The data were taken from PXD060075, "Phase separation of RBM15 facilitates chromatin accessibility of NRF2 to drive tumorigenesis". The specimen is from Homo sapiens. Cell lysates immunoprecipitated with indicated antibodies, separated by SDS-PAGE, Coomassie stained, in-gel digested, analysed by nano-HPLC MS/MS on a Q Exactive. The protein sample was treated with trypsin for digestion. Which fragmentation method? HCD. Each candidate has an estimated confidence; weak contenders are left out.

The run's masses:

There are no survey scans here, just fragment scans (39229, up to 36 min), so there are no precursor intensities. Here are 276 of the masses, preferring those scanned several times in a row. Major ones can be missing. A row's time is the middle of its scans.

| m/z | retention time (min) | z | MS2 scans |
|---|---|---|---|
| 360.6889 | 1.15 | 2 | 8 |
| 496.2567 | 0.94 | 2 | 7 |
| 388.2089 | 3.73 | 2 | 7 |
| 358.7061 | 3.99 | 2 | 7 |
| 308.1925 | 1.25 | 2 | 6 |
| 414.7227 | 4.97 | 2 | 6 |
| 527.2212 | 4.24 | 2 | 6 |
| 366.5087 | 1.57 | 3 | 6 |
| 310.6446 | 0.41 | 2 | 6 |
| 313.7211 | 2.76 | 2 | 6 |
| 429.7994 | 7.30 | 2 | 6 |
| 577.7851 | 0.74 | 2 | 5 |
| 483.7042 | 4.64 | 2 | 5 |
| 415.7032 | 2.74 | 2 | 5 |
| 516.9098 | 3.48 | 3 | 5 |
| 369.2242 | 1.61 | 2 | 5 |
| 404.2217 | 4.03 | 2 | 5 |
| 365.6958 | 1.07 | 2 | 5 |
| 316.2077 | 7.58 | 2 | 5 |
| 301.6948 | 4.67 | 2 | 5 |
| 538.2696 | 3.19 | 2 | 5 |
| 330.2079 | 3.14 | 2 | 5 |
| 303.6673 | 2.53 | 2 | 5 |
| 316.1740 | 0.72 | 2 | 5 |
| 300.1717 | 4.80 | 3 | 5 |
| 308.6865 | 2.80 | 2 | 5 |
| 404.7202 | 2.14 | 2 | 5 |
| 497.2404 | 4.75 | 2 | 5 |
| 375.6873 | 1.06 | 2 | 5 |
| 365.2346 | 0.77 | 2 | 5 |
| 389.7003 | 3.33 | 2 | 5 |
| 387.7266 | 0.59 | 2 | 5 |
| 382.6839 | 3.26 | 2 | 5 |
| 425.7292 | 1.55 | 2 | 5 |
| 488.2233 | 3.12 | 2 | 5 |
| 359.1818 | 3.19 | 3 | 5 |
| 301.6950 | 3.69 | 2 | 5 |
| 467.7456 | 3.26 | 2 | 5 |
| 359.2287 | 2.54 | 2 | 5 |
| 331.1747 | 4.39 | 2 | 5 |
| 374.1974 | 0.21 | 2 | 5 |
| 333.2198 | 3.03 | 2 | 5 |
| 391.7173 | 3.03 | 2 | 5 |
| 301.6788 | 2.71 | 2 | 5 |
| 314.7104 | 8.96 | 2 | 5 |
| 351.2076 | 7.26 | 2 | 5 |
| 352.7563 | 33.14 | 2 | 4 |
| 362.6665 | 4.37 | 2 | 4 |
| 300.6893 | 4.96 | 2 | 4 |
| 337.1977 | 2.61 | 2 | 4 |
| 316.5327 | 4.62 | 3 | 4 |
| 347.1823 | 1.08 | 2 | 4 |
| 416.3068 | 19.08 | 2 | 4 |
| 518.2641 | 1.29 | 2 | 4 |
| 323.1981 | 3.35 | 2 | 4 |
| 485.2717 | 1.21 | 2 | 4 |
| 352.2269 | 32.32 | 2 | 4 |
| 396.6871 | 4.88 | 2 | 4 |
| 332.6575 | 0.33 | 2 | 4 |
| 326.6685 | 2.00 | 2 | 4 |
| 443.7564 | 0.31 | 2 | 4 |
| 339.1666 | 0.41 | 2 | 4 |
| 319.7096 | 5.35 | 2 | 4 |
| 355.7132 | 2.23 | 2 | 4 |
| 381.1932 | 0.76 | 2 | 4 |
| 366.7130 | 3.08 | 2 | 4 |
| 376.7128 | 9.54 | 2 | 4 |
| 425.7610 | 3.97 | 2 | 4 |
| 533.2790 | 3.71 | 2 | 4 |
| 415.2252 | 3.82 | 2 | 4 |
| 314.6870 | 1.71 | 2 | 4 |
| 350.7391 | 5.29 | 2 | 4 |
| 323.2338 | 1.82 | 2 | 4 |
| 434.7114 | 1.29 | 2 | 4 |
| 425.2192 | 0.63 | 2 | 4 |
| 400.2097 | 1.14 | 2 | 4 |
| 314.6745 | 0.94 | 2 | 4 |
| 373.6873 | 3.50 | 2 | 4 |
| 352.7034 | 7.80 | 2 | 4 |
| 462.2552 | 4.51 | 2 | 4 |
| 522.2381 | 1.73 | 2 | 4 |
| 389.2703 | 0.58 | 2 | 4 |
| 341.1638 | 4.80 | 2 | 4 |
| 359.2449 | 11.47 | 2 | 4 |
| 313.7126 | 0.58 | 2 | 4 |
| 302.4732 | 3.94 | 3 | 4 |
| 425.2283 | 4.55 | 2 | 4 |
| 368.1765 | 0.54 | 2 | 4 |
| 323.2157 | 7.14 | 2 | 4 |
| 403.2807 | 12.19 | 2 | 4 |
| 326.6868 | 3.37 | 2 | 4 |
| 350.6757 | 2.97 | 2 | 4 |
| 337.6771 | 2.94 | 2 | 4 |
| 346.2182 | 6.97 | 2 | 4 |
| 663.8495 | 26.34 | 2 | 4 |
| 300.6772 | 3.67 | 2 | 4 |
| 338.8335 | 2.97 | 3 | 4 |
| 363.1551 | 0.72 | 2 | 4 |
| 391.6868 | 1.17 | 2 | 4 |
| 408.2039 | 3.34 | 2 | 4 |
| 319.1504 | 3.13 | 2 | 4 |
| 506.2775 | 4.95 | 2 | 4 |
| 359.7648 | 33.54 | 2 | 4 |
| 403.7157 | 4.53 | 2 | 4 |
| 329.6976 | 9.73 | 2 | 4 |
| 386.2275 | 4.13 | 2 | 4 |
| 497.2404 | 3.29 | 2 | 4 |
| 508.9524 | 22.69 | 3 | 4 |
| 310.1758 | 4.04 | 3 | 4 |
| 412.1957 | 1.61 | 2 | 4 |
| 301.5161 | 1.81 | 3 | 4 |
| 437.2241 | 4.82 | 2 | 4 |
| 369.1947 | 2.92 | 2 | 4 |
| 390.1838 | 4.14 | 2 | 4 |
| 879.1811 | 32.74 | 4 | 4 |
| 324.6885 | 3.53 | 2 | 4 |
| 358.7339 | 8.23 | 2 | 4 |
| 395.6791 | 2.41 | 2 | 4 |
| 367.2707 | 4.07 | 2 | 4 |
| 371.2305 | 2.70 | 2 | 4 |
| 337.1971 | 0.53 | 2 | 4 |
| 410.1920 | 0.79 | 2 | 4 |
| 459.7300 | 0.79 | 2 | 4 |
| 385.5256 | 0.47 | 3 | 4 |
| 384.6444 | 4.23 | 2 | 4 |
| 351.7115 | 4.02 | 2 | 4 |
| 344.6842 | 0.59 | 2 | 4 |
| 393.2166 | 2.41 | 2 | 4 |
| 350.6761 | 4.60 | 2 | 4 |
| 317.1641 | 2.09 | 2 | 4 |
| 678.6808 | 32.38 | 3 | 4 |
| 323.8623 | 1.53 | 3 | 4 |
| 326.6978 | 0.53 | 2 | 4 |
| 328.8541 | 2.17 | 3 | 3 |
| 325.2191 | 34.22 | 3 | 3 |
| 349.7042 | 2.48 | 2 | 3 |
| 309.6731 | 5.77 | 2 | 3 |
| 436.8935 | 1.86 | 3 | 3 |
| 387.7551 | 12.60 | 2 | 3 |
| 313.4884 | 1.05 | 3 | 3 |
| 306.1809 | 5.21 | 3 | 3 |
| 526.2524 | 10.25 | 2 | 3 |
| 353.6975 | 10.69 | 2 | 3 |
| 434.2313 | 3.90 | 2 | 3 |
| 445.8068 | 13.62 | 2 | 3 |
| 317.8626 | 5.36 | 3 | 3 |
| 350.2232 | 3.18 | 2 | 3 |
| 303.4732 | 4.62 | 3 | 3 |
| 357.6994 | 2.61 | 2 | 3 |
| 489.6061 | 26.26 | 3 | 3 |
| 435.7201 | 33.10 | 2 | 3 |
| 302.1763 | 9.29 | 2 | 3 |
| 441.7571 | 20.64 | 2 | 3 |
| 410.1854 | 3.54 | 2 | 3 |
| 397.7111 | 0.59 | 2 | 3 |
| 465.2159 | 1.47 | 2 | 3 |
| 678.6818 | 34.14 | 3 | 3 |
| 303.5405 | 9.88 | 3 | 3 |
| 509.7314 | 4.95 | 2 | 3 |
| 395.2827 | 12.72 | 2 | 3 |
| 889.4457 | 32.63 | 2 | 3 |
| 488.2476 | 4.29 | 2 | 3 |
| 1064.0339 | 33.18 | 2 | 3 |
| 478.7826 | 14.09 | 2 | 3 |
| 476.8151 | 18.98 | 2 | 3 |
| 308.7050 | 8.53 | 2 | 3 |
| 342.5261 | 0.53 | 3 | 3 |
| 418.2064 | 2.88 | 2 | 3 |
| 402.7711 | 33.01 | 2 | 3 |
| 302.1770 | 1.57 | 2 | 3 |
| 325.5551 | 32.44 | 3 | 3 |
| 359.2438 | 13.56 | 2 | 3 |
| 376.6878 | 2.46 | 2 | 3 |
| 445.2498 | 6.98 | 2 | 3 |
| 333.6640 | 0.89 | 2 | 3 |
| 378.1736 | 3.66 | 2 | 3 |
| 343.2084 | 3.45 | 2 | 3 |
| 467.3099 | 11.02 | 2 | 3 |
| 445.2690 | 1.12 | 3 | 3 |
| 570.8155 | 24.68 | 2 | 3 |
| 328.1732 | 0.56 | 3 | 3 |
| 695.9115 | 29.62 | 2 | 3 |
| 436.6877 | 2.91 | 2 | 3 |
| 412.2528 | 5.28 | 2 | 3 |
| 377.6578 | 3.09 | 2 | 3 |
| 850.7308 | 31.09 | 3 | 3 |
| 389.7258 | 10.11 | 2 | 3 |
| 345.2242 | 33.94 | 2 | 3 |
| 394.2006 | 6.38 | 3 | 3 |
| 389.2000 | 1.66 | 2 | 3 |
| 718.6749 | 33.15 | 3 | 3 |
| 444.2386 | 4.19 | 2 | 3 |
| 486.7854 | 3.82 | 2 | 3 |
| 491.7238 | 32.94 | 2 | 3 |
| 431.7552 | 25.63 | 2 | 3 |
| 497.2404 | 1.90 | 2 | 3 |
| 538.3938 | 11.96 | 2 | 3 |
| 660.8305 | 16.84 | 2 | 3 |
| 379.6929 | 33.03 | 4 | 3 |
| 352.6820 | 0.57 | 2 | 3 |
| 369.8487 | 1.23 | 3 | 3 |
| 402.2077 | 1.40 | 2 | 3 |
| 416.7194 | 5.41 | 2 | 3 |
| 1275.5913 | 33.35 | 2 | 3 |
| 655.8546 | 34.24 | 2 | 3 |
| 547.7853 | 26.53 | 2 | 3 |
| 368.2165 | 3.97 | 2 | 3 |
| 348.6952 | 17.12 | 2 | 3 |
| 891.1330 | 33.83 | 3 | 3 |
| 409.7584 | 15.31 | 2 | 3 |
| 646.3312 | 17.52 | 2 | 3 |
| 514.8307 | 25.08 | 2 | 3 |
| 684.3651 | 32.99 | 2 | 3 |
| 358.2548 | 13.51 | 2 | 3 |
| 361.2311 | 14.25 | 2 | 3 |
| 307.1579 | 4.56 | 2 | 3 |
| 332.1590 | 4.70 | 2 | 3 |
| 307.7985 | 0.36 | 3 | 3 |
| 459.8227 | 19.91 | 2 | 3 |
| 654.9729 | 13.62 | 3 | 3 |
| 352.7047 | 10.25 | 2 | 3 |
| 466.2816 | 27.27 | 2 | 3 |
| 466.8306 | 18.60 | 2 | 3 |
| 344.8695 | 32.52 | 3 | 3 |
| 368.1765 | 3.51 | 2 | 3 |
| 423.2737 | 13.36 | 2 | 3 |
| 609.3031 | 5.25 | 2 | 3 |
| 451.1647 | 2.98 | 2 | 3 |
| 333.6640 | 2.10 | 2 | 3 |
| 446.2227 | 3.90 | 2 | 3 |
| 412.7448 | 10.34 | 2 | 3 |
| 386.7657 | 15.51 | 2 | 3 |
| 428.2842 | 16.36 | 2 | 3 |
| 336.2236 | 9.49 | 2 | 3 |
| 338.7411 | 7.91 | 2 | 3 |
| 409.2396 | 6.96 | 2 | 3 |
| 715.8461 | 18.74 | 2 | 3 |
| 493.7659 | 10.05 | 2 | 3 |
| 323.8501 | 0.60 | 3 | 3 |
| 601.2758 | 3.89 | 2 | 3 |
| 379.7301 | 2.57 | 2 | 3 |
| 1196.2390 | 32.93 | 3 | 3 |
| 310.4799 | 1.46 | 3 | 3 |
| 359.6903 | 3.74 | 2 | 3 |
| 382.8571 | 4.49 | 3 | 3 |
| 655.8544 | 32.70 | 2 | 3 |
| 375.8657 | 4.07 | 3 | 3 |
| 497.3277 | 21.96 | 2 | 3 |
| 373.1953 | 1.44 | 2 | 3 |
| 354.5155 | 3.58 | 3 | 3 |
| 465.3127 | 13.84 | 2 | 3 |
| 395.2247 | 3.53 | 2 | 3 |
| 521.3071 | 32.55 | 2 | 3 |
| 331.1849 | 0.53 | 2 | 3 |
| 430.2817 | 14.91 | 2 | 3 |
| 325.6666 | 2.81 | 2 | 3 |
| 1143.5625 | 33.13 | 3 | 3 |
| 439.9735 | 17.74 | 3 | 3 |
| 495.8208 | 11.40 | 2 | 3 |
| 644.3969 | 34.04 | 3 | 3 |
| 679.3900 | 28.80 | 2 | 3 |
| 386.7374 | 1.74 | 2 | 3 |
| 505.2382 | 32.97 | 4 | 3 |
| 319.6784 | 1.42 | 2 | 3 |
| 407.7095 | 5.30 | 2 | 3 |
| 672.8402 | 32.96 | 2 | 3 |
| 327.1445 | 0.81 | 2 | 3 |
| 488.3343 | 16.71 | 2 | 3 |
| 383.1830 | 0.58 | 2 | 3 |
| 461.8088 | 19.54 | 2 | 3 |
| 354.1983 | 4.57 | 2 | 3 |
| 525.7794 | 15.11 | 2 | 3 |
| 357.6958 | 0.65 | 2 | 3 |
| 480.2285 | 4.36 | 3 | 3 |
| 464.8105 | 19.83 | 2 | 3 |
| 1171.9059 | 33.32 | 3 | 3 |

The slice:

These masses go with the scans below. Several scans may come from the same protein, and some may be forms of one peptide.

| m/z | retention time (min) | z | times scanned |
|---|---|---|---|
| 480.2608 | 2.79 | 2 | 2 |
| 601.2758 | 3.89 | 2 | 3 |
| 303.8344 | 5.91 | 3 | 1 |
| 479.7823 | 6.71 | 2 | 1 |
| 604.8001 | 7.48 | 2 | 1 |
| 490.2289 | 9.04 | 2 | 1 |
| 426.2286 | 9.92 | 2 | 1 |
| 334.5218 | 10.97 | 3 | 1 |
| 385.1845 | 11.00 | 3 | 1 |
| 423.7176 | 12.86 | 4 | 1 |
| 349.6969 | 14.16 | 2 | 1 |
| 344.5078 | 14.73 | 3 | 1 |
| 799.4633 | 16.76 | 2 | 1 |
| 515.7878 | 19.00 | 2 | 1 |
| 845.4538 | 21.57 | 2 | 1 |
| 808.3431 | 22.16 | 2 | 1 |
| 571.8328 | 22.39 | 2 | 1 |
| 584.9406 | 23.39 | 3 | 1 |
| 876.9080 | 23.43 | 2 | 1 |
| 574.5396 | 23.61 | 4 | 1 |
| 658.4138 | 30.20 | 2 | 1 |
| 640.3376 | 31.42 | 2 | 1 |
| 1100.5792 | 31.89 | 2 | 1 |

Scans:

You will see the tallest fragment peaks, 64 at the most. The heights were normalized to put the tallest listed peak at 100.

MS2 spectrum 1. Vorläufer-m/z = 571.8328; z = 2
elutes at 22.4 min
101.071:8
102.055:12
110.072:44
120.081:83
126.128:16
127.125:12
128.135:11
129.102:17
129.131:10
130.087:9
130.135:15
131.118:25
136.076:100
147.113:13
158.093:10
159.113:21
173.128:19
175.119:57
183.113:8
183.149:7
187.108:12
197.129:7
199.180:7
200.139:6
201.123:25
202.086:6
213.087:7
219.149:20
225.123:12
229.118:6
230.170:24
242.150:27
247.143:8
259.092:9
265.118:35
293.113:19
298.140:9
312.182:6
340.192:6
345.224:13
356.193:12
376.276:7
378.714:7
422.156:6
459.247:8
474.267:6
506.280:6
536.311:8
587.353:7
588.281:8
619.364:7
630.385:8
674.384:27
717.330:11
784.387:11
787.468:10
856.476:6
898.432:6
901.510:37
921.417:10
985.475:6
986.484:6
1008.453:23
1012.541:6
Peak annotations:
m/z 101.071: Q immonium
m/z 102.055: E immonium
m/z 158.093: y1-NH3
m/z 175.119: y1
m/z 225.123: b2-NH3
m/z 242.150: b2
m/z 345.224: y3
m/z 356.193: b3
m/z 474.267: y4
m/z 506.280: y9-H2O++
m/z 587.353: y5
m/z 674.384: y6
m/z 787.468: y7
m/z 901.510: y8
m/z 1012.541: y9-NH3
Best hit: LQNLSLEGLR 90%
Another precursor seems to contribute: YEEVSVSGFEEFHR (3+, m/z 572.26): b2 293.113, b3 422.156, y3 459.247, y5 717.330, y7 921.417, y8 1008.453

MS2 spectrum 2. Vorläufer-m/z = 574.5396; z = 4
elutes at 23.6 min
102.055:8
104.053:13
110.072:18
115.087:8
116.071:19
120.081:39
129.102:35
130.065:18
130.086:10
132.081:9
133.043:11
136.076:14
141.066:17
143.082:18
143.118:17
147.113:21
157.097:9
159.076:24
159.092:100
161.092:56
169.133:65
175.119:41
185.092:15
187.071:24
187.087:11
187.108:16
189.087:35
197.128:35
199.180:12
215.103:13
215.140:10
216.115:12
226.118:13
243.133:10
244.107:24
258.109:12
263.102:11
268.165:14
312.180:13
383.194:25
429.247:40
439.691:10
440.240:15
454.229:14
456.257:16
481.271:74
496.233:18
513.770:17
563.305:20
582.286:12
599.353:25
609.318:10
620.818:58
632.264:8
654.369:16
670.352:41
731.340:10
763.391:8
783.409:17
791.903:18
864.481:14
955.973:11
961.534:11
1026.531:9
Peak annotations:
m/z 102.055: E immonium
m/z 110.072: H immonium
m/z 159.092: W immonium
m/z 161.092: a2
m/z 175.119: y1
m/z 189.087: b2
m/z 258.109: int ADA
m/z 268.165: int PVA
m/z 312.180: y2
m/z 383.194: int PVAD
m/z 440.240: y3
m/z 454.229: int PVADA
m/z 456.257: y7++
m/z 513.770: y8++
m/z 563.305: y9++
m/z 620.818: y10++
m/z 654.369: y5
m/z 670.352: y11++
m/z 763.391: y12++
m/z 783.409: y6
m/z 791.903: y13++
m/z 955.973: y17++
m/z 1026.531: y8
Best hit: TSPVADAAGWVDVDKETLQHR 99%

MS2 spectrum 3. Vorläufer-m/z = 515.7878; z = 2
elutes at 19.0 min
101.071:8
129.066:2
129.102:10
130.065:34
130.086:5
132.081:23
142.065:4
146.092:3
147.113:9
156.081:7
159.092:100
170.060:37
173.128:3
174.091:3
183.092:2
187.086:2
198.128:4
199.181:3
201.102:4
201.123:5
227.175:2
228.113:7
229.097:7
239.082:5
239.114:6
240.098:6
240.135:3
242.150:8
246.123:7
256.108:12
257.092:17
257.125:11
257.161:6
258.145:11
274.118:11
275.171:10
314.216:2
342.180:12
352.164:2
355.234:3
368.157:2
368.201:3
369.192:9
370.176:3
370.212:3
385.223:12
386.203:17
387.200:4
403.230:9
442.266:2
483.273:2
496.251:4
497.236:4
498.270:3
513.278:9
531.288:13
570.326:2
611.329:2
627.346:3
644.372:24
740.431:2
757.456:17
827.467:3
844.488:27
Peak annotations:
m/z 101.071: Q immonium
m/z 129.102: y1-H2O
m/z 130.086: y1-NH3
m/z 147.113: y1
m/z 159.092: W immonium
m/z 173.128: int SL-CO
m/z 199.181: int LL-CO
m/z 201.123: int SL
m/z 227.175: int LL
m/z 242.150: int LQ
m/z 246.123: a2
m/z 256.108: b2-H2O
m/z 257.125: int QQ
m/z 257.161: y2-H2O
m/z 258.145: y2-NH3
m/z 274.118: b2
m/z 275.171: y2
m/z 355.234: int LLQ
m/z 369.192: b3-H2O
m/z 386.203: y3-NH3
m/z 387.200: b3
m/z 403.230: y3
m/z 442.266: int SLLQ
m/z 498.270: int LQQQ
m/z 513.278: y4-H2O
m/z 531.288: y4
m/z 627.346: y5-NH3
m/z 644.372: y5
m/z 740.431: y6-NH3
m/z 757.456: y6
m/z 827.467: y7-NH3
m/z 844.488: y7
Best hit: WSLLQQQK 99%

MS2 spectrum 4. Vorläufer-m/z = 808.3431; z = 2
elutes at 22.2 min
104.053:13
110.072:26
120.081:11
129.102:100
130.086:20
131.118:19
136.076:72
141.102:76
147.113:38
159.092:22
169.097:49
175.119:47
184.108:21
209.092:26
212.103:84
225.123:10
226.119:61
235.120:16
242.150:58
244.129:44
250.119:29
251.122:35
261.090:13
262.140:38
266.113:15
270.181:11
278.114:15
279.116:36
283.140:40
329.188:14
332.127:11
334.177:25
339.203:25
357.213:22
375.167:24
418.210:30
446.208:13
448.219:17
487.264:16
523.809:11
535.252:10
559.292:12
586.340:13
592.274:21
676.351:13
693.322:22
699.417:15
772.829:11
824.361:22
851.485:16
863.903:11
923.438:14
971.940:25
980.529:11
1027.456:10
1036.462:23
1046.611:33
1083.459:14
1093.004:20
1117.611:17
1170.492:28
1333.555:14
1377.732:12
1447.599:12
Peak annotations:
m/z 104.053: M immonium
m/z 129.102: y1-H2O
m/z 130.086: y1-NH3
m/z 136.076: Y immonium
m/z 141.102: a2
m/z 147.113: y1
m/z 159.092: W immonium
m/z 169.097: b2
m/z 244.129: y2-H2O
m/z 262.140: y2
m/z 266.113: b3-NH3
m/z 283.140: b3
m/z 375.167: int PNY
m/z 418.210: a4
m/z 446.208: b4
m/z 448.219: y3
m/z 535.252: y4
m/z 592.274: y5
m/z 693.322: y6
m/z 772.829: y13++
m/z 824.361: y7
m/z 923.438: y8
m/z 1083.459: y9
m/z 1170.492: y10
m/z 1333.555: y11
m/z 1447.599: y12
Best hit: APNYSC[Carbamidomethyl]VMTGSWDK 90%

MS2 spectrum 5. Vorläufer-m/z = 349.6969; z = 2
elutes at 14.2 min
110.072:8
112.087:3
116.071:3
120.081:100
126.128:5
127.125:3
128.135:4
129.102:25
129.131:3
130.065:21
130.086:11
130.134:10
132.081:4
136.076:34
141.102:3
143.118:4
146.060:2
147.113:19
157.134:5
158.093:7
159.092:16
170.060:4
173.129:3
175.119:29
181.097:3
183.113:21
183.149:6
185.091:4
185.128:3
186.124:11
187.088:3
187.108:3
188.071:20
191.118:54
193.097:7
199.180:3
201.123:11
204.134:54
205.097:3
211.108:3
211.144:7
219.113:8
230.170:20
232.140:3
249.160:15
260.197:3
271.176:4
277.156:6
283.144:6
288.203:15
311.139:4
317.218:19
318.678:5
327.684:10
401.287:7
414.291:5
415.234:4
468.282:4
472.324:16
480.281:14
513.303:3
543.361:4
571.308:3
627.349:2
Peak annotations: none
Best hit: not identified

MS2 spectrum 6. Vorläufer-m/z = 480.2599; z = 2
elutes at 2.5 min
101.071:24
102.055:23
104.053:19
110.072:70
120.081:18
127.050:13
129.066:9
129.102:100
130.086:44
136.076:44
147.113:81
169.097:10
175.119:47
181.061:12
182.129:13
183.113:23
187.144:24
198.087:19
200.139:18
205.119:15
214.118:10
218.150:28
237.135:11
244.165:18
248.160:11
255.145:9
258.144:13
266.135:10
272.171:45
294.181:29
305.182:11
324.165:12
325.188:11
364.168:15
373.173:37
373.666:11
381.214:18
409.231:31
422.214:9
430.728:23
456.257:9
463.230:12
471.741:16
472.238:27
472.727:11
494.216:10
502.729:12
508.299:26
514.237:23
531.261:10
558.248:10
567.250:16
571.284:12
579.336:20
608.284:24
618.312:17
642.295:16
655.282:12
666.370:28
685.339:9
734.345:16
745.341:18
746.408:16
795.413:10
Peak annotations:
m/z 101.071: Q immonium
m/z 129.102: y1-H2O
m/z 130.086: y1-NH3
m/z 147.113: y1
m/z 214.118: b2
m/z 258.144: y2-NH3
m/z 325.188: b3-NH3
m/z 422.214: y7-NH3++
m/z 430.728: y7++
m/z 471.741: precursor-NH3++
m/z 618.312: y5
m/z 685.339: b6
m/z 746.408: y6
m/z 795.413: b7-H2O
Best hit: VNKDDIQK 99%
Another precursor seems to contribute: NRNEQESAVHPR (3+, m/z 479.57): y1 175.119, y2 272.171, y3 409.231, y4 508.299, b4 514.237, y5 579.336, b5 642.295, y6 666.370

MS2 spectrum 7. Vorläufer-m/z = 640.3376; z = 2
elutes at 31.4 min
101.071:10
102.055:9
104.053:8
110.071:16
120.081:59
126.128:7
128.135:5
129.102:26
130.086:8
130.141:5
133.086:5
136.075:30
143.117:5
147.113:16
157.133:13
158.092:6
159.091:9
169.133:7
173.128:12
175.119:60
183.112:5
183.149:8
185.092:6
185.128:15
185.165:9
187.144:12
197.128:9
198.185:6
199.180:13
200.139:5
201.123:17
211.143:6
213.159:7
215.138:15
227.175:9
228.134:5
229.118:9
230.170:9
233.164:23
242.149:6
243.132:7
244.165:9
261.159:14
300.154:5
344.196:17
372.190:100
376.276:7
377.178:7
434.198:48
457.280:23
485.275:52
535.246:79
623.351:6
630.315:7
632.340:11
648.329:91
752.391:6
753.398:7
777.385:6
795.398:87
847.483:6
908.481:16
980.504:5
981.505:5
Peak annotations:
m/z 101.071: Q immonium
m/z 120.081: F immonium
m/z 158.092: y1-NH3
m/z 175.119: y1
m/z 187.144: int LT-CO
m/z 197.128: int LT-H2O
m/z 199.180: int LL-CO
m/z 215.138: int LT
m/z 227.175: int LL
m/z 233.164: int FL-CO
m/z 261.159: int FL
m/z 344.196: a3
m/z 372.190: b3
m/z 377.178: y3
m/z 434.198: y4
m/z 457.280: a4
m/z 485.275: b4
m/z 535.246: y5
m/z 630.315: y6-H2O
m/z 632.340: b5
m/z 648.329: y6
m/z 777.385: y7-H2O
m/z 795.398: y7
m/z 908.481: y8
Best hit: [Gln->pyro-Glu]-QFLLFLTGSDR 99%

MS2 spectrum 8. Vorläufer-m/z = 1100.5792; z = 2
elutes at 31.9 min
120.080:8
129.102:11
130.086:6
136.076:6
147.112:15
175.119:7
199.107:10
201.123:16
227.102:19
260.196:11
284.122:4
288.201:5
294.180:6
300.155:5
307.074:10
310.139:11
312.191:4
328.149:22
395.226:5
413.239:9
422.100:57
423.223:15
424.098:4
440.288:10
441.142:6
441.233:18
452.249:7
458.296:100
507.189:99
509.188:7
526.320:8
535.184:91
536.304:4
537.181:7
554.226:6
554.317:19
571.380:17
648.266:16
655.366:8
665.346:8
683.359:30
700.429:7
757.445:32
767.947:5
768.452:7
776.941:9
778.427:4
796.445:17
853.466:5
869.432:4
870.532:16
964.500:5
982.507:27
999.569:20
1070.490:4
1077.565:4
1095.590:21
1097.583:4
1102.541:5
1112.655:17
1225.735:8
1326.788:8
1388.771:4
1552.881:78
Peak annotations:
m/z 129.102: y1-H2O
m/z 130.086: y1-NH3
m/z 136.076: Y immonium
m/z 147.112: y1
m/z 199.107: int PT
m/z 227.102: int PE
m/z 260.196: y2
m/z 294.180: int IPT-H2O
m/z 300.155: int ELG
m/z 307.074: b2
m/z 310.139: int PET-H2O
m/z 312.191: int IPT
m/z 328.149: int PET
m/z 413.239: int LELG
m/z 422.100: b3
m/z 440.288: y4-H2O
m/z 441.233: int IPET
m/z 458.296: y4
m/z 507.189: a4
m/z 535.184: b4
m/z 554.317: int PETLL
m/z 571.380: y5
m/z 648.266: b5
m/z 683.359: int PETLLE
m/z 757.445: y7
m/z 776.941: y14++
m/z 870.532: y8
m/z 999.569: y9
m/z 1070.490: b9-H2O
m/z 1112.655: y10
m/z 1225.735: y11
m/z 1326.788: y12
m/z 1552.881: y14
Best hit: C[Pyro-carbamidomethyl]YDIIPETLLELGEIPTLK 75%; or something else 25%

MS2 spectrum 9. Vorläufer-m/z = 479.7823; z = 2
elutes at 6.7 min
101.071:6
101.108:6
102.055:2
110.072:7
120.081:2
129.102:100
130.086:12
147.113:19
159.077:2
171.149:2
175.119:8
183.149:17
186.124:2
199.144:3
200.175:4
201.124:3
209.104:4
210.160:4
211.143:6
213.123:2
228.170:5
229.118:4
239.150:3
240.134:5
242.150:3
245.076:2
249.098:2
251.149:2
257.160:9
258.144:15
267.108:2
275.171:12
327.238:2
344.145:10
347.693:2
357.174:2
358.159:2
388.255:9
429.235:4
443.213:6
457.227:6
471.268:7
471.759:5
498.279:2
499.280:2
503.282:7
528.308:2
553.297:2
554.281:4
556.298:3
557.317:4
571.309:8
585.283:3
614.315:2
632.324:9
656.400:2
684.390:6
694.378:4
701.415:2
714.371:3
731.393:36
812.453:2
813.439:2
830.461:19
Peak annotations:
m/z 101.108: a1
m/z 102.055: E immonium
m/z 129.102: y1-H2O
m/z 130.086: y1-NH3
m/z 147.113: y1
m/z 200.175: a2
m/z 210.160: b2-H2O
m/z 211.143: b2-NH3
m/z 228.170: b2
m/z 258.144: y2-H2O
m/z 327.238: b3
m/z 357.174: int ELN
m/z 471.268: precursor-NH3++
m/z 503.282: y4
m/z 614.315: y5-H2O
m/z 632.324: y5
m/z 714.371: y6-NH3
m/z 731.393: y6
m/z 812.453: b7
m/z 813.439: y7-NH3
m/z 830.461: y7
Best hit: KVVELNEK 99%

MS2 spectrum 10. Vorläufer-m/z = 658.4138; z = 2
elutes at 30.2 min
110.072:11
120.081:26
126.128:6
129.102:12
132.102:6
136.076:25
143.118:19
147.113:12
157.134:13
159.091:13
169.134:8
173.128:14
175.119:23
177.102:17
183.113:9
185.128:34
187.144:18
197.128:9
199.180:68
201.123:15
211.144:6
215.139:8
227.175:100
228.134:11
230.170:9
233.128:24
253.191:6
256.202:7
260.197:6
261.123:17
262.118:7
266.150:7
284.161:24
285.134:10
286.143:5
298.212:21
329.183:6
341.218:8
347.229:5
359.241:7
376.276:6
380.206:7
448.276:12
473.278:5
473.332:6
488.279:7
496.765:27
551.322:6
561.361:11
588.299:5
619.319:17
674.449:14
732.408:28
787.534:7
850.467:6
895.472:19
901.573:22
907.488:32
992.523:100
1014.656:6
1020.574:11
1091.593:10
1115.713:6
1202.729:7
Peak annotations:
m/z 129.102: y1-H2O
m/z 147.113: y1
m/z 173.128: a2
m/z 183.113: b2-H2O
m/z 201.123: b2
m/z 260.197: y2
m/z 284.161: b3-H2O
m/z 448.276: y4
m/z 561.361: y5
m/z 674.449: y6
m/z 787.534: y7
m/z 901.573: y8
m/z 1014.656: y9
m/z 1115.713: y10
m/z 1202.729: y11
Best hit: ISTINILLSTLK 99%

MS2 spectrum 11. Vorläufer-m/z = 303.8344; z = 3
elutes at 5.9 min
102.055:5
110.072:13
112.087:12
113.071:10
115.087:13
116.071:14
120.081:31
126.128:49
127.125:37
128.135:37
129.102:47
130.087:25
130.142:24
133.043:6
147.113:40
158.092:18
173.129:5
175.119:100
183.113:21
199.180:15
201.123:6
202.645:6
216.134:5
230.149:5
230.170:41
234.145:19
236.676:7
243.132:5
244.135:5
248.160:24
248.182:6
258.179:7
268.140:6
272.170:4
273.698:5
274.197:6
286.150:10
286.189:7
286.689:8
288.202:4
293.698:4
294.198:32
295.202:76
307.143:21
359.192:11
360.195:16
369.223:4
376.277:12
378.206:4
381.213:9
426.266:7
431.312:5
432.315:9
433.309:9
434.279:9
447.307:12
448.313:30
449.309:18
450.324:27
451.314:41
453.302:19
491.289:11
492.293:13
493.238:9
Peak annotations:
m/z 102.055: E immonium
m/z 110.072: H immonium
m/z 112.087: R-NH3 immonium
m/z 158.092: y1-NH3
m/z 175.119: y1
m/z 288.202: y2
m/z 359.192: b7-H2O++
Best hit: AGVEHQLR 40%; or VTNMKTSK selected as M+1 5%; or something else 55%
The evidence is split between these peptides.

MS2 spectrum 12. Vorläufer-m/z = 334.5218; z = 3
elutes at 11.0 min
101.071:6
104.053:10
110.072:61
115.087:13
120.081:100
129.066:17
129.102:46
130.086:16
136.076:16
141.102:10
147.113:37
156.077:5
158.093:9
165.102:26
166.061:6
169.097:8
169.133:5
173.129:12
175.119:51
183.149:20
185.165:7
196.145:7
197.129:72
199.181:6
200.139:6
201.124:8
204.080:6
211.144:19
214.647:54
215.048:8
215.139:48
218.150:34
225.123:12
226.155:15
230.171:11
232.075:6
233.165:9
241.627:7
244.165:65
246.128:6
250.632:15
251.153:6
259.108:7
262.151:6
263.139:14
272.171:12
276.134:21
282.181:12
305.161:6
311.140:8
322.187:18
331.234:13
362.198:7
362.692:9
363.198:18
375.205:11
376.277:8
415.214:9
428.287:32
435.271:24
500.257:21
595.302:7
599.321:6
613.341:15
Peak annotations:
m/z 101.071: Q immonium
m/z 110.072: H immonium
m/z 120.081: F immonium
m/z 158.093: y1-NH3
m/z 175.119: y1
m/z 233.165: a2
m/z 241.627: y4-H2O++
m/z 250.632: y4++
m/z 262.151: y2
m/z 362.198: b6-NH3++
m/z 362.692: y6-NH3++
m/z 363.198: y3
m/z 500.257: y4
m/z 613.341: y5
Best hit: IFQIHTSR 99%

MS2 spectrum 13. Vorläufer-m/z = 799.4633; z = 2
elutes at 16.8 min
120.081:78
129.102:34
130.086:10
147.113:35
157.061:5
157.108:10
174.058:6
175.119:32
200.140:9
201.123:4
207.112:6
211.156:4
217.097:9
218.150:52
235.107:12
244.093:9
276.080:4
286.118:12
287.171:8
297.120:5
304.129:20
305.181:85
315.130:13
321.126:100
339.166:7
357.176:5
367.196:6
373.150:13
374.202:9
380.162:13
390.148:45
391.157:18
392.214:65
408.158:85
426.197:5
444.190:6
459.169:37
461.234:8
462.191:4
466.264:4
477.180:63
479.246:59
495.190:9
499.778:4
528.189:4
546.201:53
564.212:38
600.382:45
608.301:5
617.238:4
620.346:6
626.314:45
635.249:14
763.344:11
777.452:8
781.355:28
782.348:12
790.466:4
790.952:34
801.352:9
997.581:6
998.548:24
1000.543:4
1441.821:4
Peak annotations:
m/z 157.108: y1-H2O
m/z 175.119: y1
m/z 499.778: b8++
m/z 600.382: y5
m/z 620.346: b10++
m/z 790.466: precursor-H2O++
m/z 790.952: precursor-NH3++
m/z 997.581: y8
m/z 998.548: b8
m/z 1441.821: y12
Best hit: RVTIMPK[Carbamidomethyl]DIQLAR 35%; or something else 65%

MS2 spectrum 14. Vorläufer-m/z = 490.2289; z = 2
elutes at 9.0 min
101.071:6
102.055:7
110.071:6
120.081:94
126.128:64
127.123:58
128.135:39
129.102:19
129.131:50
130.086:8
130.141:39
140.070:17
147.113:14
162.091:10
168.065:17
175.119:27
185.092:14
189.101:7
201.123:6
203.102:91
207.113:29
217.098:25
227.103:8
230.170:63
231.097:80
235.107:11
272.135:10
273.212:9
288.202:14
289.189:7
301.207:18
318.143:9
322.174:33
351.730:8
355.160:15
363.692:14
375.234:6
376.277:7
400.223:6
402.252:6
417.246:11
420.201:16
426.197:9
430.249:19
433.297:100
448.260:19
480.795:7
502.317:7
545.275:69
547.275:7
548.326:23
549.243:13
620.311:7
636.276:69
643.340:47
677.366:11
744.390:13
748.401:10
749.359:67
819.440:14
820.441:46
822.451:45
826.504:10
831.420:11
Peak annotations:
m/z 102.055: E immonium
m/z 175.119: y1
m/z 203.102: a2
m/z 231.097: b2
m/z 272.135: y2-NH3
m/z 420.201: y3
m/z 549.243: y4
m/z 636.276: y5
m/z 749.359: y6
Best hit: TEISEMNR 99%

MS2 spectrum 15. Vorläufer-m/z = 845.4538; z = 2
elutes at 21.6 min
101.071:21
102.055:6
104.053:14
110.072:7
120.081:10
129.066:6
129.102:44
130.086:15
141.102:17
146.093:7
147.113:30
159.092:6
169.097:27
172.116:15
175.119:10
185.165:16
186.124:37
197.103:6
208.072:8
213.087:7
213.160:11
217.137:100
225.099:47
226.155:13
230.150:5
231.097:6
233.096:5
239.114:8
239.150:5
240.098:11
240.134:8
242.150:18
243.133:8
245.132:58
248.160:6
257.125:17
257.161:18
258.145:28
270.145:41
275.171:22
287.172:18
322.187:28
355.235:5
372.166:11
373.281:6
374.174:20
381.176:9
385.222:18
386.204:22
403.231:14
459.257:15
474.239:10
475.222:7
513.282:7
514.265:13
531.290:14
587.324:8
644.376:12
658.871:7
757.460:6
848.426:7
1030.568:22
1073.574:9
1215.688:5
Compared with scan 3, the neutral mass is about 659.33 Da heavier. The peaks in common include scan 3's y1, y2, y3, y4, y5 and y6.
Peak annotations:
m/z 101.071: Q immonium
m/z 102.055: E immonium
m/z 104.053: M immonium
m/z 129.102: y1-H2O
m/z 130.086: y1-NH3
m/z 147.113: y1
m/z 159.092: W immonium
m/z 213.087: int ET-H2O
m/z 217.137: a2
m/z 231.097: int ET
m/z 242.150: int LQ
m/z 243.133: int LE
m/z 245.132: b2
m/z 257.125: int QQ
m/z 257.161: y2-H2O
m/z 258.145: y2-NH3
m/z 275.171: y2
m/z 287.172: int TK[Carbamidomethyl]
m/z 355.235: int LLQ
m/z 374.174: b3
m/z 385.222: y3-H2O
m/z 386.204: y3-NH3
m/z 403.231: y3
m/z 475.222: b4
m/z 513.282: y4-H2O
m/z 514.265: y4-NH3
m/z 531.290: y4
m/z 644.376: y5
m/z 658.871: y10++
m/z 757.460: y6
m/z 1030.568: y8
m/z 1215.688: y9
Best hit: MLETK[Carbamidomethyl]WSLLQQQK 90%

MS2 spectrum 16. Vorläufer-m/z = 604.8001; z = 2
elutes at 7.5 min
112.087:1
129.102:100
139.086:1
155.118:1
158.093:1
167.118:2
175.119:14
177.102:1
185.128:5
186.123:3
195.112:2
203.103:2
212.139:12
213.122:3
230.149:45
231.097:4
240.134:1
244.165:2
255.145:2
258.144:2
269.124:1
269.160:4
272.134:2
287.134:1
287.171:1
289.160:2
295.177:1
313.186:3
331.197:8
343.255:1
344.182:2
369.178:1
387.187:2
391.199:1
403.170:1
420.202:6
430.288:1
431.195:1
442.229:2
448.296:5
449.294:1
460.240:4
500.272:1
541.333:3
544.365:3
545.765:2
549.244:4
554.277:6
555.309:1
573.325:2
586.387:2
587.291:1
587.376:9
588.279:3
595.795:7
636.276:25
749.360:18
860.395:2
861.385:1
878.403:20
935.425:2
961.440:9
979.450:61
Against scan 14, the neutral mass is about 229.14 Da heavier. The peaks in common include scan 14's y1, y3, y4, y5 and y6. Moved by the same mass: that scan's b2 to 460.240 (b4 here).
Peak annotations:
m/z 112.087: R-NH3 immonium
m/z 158.093: y1-NH3
m/z 175.119: y1
m/z 203.103: int TE-CO
m/z 212.139: b2-H2O
m/z 213.122: b2-NH3
m/z 230.149: b2
m/z 231.097: int TE
m/z 272.134: y2-NH3
m/z 289.160: y2
m/z 313.186: b3-H2O
m/z 331.197: b3
m/z 344.182: int TEI
m/z 420.202: y3
m/z 431.195: y7-NH3++
m/z 442.229: b4-H2O
m/z 460.240: b4
m/z 545.765: y9-NH3++
m/z 549.244: y4
m/z 554.277: y9++
m/z 555.309: b5-H2O
m/z 573.325: b5
m/z 595.795: precursor-H2O++
m/z 636.276: y5
m/z 749.360: y6
m/z 860.395: y7-H2O
m/z 878.403: y7
m/z 961.440: y8-H2O
m/z 979.450: y8
Best hit: TKTEISEMNR 99%

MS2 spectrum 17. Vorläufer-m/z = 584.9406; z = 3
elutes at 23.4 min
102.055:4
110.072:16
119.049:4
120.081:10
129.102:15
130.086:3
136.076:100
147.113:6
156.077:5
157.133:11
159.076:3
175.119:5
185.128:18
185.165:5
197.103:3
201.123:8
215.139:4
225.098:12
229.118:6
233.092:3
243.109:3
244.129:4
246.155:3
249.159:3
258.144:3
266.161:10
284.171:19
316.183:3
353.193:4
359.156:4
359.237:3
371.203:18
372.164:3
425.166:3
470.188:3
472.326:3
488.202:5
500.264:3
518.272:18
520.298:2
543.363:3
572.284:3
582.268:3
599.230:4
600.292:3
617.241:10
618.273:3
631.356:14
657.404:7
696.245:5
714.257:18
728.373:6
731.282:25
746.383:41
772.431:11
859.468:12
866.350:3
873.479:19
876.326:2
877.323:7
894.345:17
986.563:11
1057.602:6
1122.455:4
Peak annotations:
m/z 102.055: E immonium
m/z 110.072: H immonium
m/z 120.081: F immonium
m/z 129.102: y1-H2O
m/z 130.086: y1-NH3
m/z 136.076: Y immonium
m/z 147.113: y1
m/z 197.103: int SH-CO
m/z 201.123: int LD-CO
m/z 225.098: int SH
m/z 229.118: int LD
m/z 244.129: b2
m/z 266.161: y2-H2O
m/z 284.171: y2
m/z 316.183: y5++
m/z 353.193: y3-H2O
m/z 359.156: b3
m/z 371.203: y3
m/z 372.164: int FSH
m/z 470.188: b4-H2O
m/z 488.202: b4
m/z 500.264: y4-H2O
m/z 518.272: y4
m/z 599.230: b5-H2O
m/z 617.241: b5
m/z 618.273: b10++
m/z 631.356: y5
m/z 714.257: b6-NH3
m/z 728.373: y6-H2O
m/z 731.282: b6
m/z 746.383: y6
m/z 859.468: y7
m/z 866.350: a7
m/z 877.323: b7-NH3
m/z 894.345: b7
m/z 1122.455: b9
Best hit: KDDEENYLDLFSHK 99%
Another precursor seems to contribute: IALTDNALIAR (2+, m/z 585.85): y1 175.119, b2 185.128, y2 246.155, y3 359.237, y4 472.326, y5 543.363, y6 657.404, y7 772.431, y8 873.479, y9 986.563, y10 1057.602

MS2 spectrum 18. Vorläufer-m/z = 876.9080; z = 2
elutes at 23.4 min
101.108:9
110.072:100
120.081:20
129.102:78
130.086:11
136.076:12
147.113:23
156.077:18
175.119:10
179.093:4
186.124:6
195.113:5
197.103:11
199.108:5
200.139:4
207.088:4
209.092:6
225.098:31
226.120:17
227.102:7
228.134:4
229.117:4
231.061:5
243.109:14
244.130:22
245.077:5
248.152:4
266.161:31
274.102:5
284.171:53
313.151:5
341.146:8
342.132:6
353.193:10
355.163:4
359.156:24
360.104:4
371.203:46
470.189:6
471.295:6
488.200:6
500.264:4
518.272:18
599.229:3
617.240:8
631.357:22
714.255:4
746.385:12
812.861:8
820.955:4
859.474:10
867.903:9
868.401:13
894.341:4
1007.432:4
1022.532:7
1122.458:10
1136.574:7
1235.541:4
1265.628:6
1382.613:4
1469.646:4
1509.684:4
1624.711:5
Same neutral mass as scan 17, at another charge and at about the same time. Recurring here: scan 17's b9, y1, y2, y3, y4, y5, y6 and y7.
Peak annotations:
m/z 101.108: a1
m/z 110.072: H immonium
m/z 120.081: F immonium
m/z 129.102: y1-H2O
m/z 130.086: y1-NH3
m/z 136.076: Y immonium
m/z 147.113: y1
m/z 197.103: int SH-CO
m/z 207.088: int SH-H2O
m/z 225.098: int SH
m/z 226.120: b2-H2O
m/z 227.102: b2-NH3
m/z 229.117: int LD
m/z 231.061: int DD
m/z 244.130: b2
m/z 245.077: int DE
m/z 266.161: y2-H2O
m/z 284.171: y2
m/z 341.146: b3-H2O
m/z 342.132: b3-NH3
m/z 353.193: y3-H2O
m/z 359.156: b3
m/z 360.104: int DDE
m/z 371.203: y3
m/z 470.189: b4-H2O
m/z 488.200: b4
m/z 500.264: y4-H2O
m/z 518.272: y4
m/z 599.229: b5-H2O
m/z 617.240: b5
m/z 631.357: y5
m/z 714.255: b6-NH3
m/z 746.385: y6
m/z 812.861: y13++
m/z 859.474: y7
m/z 867.903: precursor-H2O++
m/z 868.401: precursor-NH3++
m/z 894.341: b7
m/z 1007.432: b8
m/z 1022.532: y8
m/z 1122.458: b9
m/z 1136.574: y9
m/z 1235.541: b10
m/z 1265.628: y10
m/z 1382.613: b11
m/z 1469.646: b12
m/z 1509.684: y12
m/z 1624.711: y13
Best hit: KDDEENYLDLFSHK 99%

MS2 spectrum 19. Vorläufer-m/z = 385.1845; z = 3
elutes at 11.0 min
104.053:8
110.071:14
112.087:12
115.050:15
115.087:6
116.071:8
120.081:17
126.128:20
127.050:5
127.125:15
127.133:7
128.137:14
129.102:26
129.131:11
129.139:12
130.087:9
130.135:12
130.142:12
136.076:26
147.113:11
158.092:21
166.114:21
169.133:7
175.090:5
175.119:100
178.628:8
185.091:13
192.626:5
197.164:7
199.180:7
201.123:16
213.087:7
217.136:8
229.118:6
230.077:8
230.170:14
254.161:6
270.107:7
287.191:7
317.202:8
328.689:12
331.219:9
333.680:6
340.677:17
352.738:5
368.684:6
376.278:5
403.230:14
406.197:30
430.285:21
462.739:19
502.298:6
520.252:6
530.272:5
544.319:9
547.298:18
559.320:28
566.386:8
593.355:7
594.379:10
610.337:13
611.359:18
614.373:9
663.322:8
Peak annotations:
m/z 104.053: M immonium
m/z 112.087: R-NH3 immonium
m/z 115.050: b2
m/z 136.076: Y immonium
m/z 158.092: y1-NH3
m/z 166.114: y2++
m/z 175.119: y1
m/z 230.077: b3
m/z 331.219: y2
m/z 340.677: y5++
m/z 406.197: y6++
m/z 462.739: y7++
m/z 520.252: y8++
m/z 663.322: y5-NH3
Best hit: GGDLMAYDRR 99%

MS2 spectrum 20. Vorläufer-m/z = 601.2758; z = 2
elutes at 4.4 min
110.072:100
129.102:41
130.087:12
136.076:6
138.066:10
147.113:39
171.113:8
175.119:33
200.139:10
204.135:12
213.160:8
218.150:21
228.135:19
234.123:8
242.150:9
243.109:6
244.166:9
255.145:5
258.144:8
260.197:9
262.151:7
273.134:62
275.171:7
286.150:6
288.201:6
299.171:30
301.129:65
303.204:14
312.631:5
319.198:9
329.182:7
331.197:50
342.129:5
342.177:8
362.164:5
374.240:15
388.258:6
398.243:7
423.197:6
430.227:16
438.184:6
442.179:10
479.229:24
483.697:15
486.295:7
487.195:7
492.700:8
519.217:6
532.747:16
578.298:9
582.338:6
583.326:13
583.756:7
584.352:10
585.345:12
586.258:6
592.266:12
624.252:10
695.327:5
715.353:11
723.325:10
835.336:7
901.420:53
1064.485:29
Peak annotations:
m/z 110.072: H immonium
m/z 129.102: y1-H2O
m/z 130.087: y1-NH3
m/z 136.076: Y immonium
m/z 147.113: y1
m/z 200.139: y2-H2O
m/z 218.150: y2
m/z 273.134: a2
m/z 301.129: b2
m/z 312.631: b5++
m/z 319.198: y3
m/z 362.164: b6++
m/z 423.197: int GEHV
m/z 442.179: b7++
m/z 479.229: y4
m/z 483.697: b8-H2O++
m/z 487.195: b4
m/z 492.700: b8++
m/z 519.217: b9-H2O++
m/z 532.747: y9++
m/z 578.298: y5
m/z 592.266: precursor-H2O++
m/z 624.252: b5
m/z 695.327: a6
m/z 715.353: y6
m/z 723.325: b6
m/z 901.420: y8
m/z 1064.485: y9
Best hit: HYGEHVC[Carbamidomethyl]TAK 99%

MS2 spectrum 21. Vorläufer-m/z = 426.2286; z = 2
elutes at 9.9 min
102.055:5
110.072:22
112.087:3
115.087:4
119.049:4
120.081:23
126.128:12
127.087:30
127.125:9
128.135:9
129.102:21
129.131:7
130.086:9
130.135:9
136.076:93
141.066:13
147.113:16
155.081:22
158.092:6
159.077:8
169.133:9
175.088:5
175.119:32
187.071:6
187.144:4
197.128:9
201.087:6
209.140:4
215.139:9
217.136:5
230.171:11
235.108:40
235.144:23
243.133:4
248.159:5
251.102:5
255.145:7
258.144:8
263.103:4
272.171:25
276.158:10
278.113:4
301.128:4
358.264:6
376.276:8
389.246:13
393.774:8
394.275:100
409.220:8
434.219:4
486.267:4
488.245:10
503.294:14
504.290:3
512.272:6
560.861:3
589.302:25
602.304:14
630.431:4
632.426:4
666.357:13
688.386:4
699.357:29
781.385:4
Peak annotations:
m/z 102.055: E immonium
m/z 129.102: y1-H2O
m/z 130.086: y1-NH3
m/z 136.076: Y immonium
m/z 147.113: y1
m/z 235.144: a2
m/z 258.144: y2-H2O
m/z 276.158: y2
m/z 389.246: y3
m/z 688.386: y6
Best hit: YVAEIEK 45%; or YAEVIEK 15%; or something else 40%
The evidence is split between these peptides.

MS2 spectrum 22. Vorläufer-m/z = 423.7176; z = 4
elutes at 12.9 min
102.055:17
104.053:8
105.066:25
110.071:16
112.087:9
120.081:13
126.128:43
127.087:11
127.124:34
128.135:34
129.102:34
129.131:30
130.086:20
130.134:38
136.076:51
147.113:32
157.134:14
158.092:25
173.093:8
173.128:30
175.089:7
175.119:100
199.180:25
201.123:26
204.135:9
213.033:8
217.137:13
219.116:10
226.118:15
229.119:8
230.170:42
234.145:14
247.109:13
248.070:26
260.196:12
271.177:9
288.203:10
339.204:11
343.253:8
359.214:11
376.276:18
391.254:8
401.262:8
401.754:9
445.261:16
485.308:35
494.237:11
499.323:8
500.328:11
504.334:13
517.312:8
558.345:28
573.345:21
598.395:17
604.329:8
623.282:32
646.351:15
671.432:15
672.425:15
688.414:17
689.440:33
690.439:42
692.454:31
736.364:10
Peak annotations: none
Best hit: unassigned

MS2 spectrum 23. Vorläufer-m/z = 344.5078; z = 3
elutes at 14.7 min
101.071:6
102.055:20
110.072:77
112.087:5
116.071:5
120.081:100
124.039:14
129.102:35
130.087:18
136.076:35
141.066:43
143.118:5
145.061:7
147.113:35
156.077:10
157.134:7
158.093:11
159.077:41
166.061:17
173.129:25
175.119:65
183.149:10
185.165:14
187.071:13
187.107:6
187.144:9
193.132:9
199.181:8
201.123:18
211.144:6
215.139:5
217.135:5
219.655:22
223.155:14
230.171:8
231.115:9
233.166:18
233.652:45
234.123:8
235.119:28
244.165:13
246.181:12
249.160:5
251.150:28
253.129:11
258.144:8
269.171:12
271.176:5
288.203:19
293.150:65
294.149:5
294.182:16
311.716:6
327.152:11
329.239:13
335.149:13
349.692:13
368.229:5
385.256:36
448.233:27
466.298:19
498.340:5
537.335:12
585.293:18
Peak annotations:
m/z 102.055: E immonium
m/z 110.072: H immonium
m/z 112.087: R-NH3 immonium
m/z 120.081: F immonium
m/z 158.093: y1-NH3
m/z 159.077: a2
m/z 175.119: y1
m/z 187.071: b2
m/z 293.150: y4++
m/z 335.149: y2
m/z 349.692: y5++
m/z 448.233: y3
m/z 585.293: y4
Best hit: GEFLHLC[Carbamidomethyl]R 99%

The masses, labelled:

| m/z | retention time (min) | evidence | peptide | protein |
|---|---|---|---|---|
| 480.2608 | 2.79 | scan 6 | VNKDDIQK | MYH9 (or a close relative) |
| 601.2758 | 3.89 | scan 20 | HYGEHVC[Carbamidomethyl]TAK | MYBBP1A |
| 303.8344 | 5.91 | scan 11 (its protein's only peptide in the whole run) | AGVEHQLR (only a guess) | AURKA, if the peptide is right (rests on one peptide) |
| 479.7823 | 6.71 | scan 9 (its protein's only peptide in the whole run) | KVVELNEK | CCDC170 (rests on one peptide) |
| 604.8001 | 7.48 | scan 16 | TKTEISEMNR | KRT8 (or a close relative) |
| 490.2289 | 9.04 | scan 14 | TEISEMNR | KRT8 (or a close relative) |
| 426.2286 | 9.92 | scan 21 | YVAEIEK (only a guess) | - |
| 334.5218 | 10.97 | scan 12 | IFQIHTSR | PSMC1 |
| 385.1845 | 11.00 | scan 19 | GGDLMAYDRR | HNRNPK |
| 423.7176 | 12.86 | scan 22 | unlabelled | - |
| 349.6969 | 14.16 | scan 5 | unlabelled | - |
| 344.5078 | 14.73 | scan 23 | GEFLHLC[Carbamidomethyl]R | THOC2 |
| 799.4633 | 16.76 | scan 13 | RVTIMPK[Carbamidomethyl]DIQLAR (only a guess) | H3C1 (or a close relative), if the peptide is right |
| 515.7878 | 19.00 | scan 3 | WSLLQQQK | KRT8 (or a close relative) |
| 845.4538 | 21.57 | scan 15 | MLETK[Carbamidomethyl]WSLLQQQK | KRT8 (or a close relative) |
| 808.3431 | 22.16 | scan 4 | APNYSC[Carbamidomethyl]VMTGSWDK | RAE1 |
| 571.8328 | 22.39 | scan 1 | LQNLSLEGLR | SKP2 |
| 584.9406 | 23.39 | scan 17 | KDDEENYLDLFSHK | KHDRBS1 |
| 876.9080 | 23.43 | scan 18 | KDDEENYLDLFSHK | KHDRBS1 |
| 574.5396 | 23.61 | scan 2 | TSPVADAAGWVDVDKETLQHR | SQOR |
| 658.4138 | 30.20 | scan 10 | ISTINILLSTLK | URB1 |
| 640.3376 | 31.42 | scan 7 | [Gln->pyro-Glu]-QFLLFLTGSDR | HERC4 |
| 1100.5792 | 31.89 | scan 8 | C[Pyro-carbamidomethyl]YDIIPETLLELGEIPTLK (uncertain) | SKP2, if the peptide is right |

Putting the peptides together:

- Scans 3, 14, 15 and 16: 4 peptides of Keratin, type II cytoskeletal 8 (KRT8, P05787). These scans cover residues 118-130 and 303-312 of its 483 residues.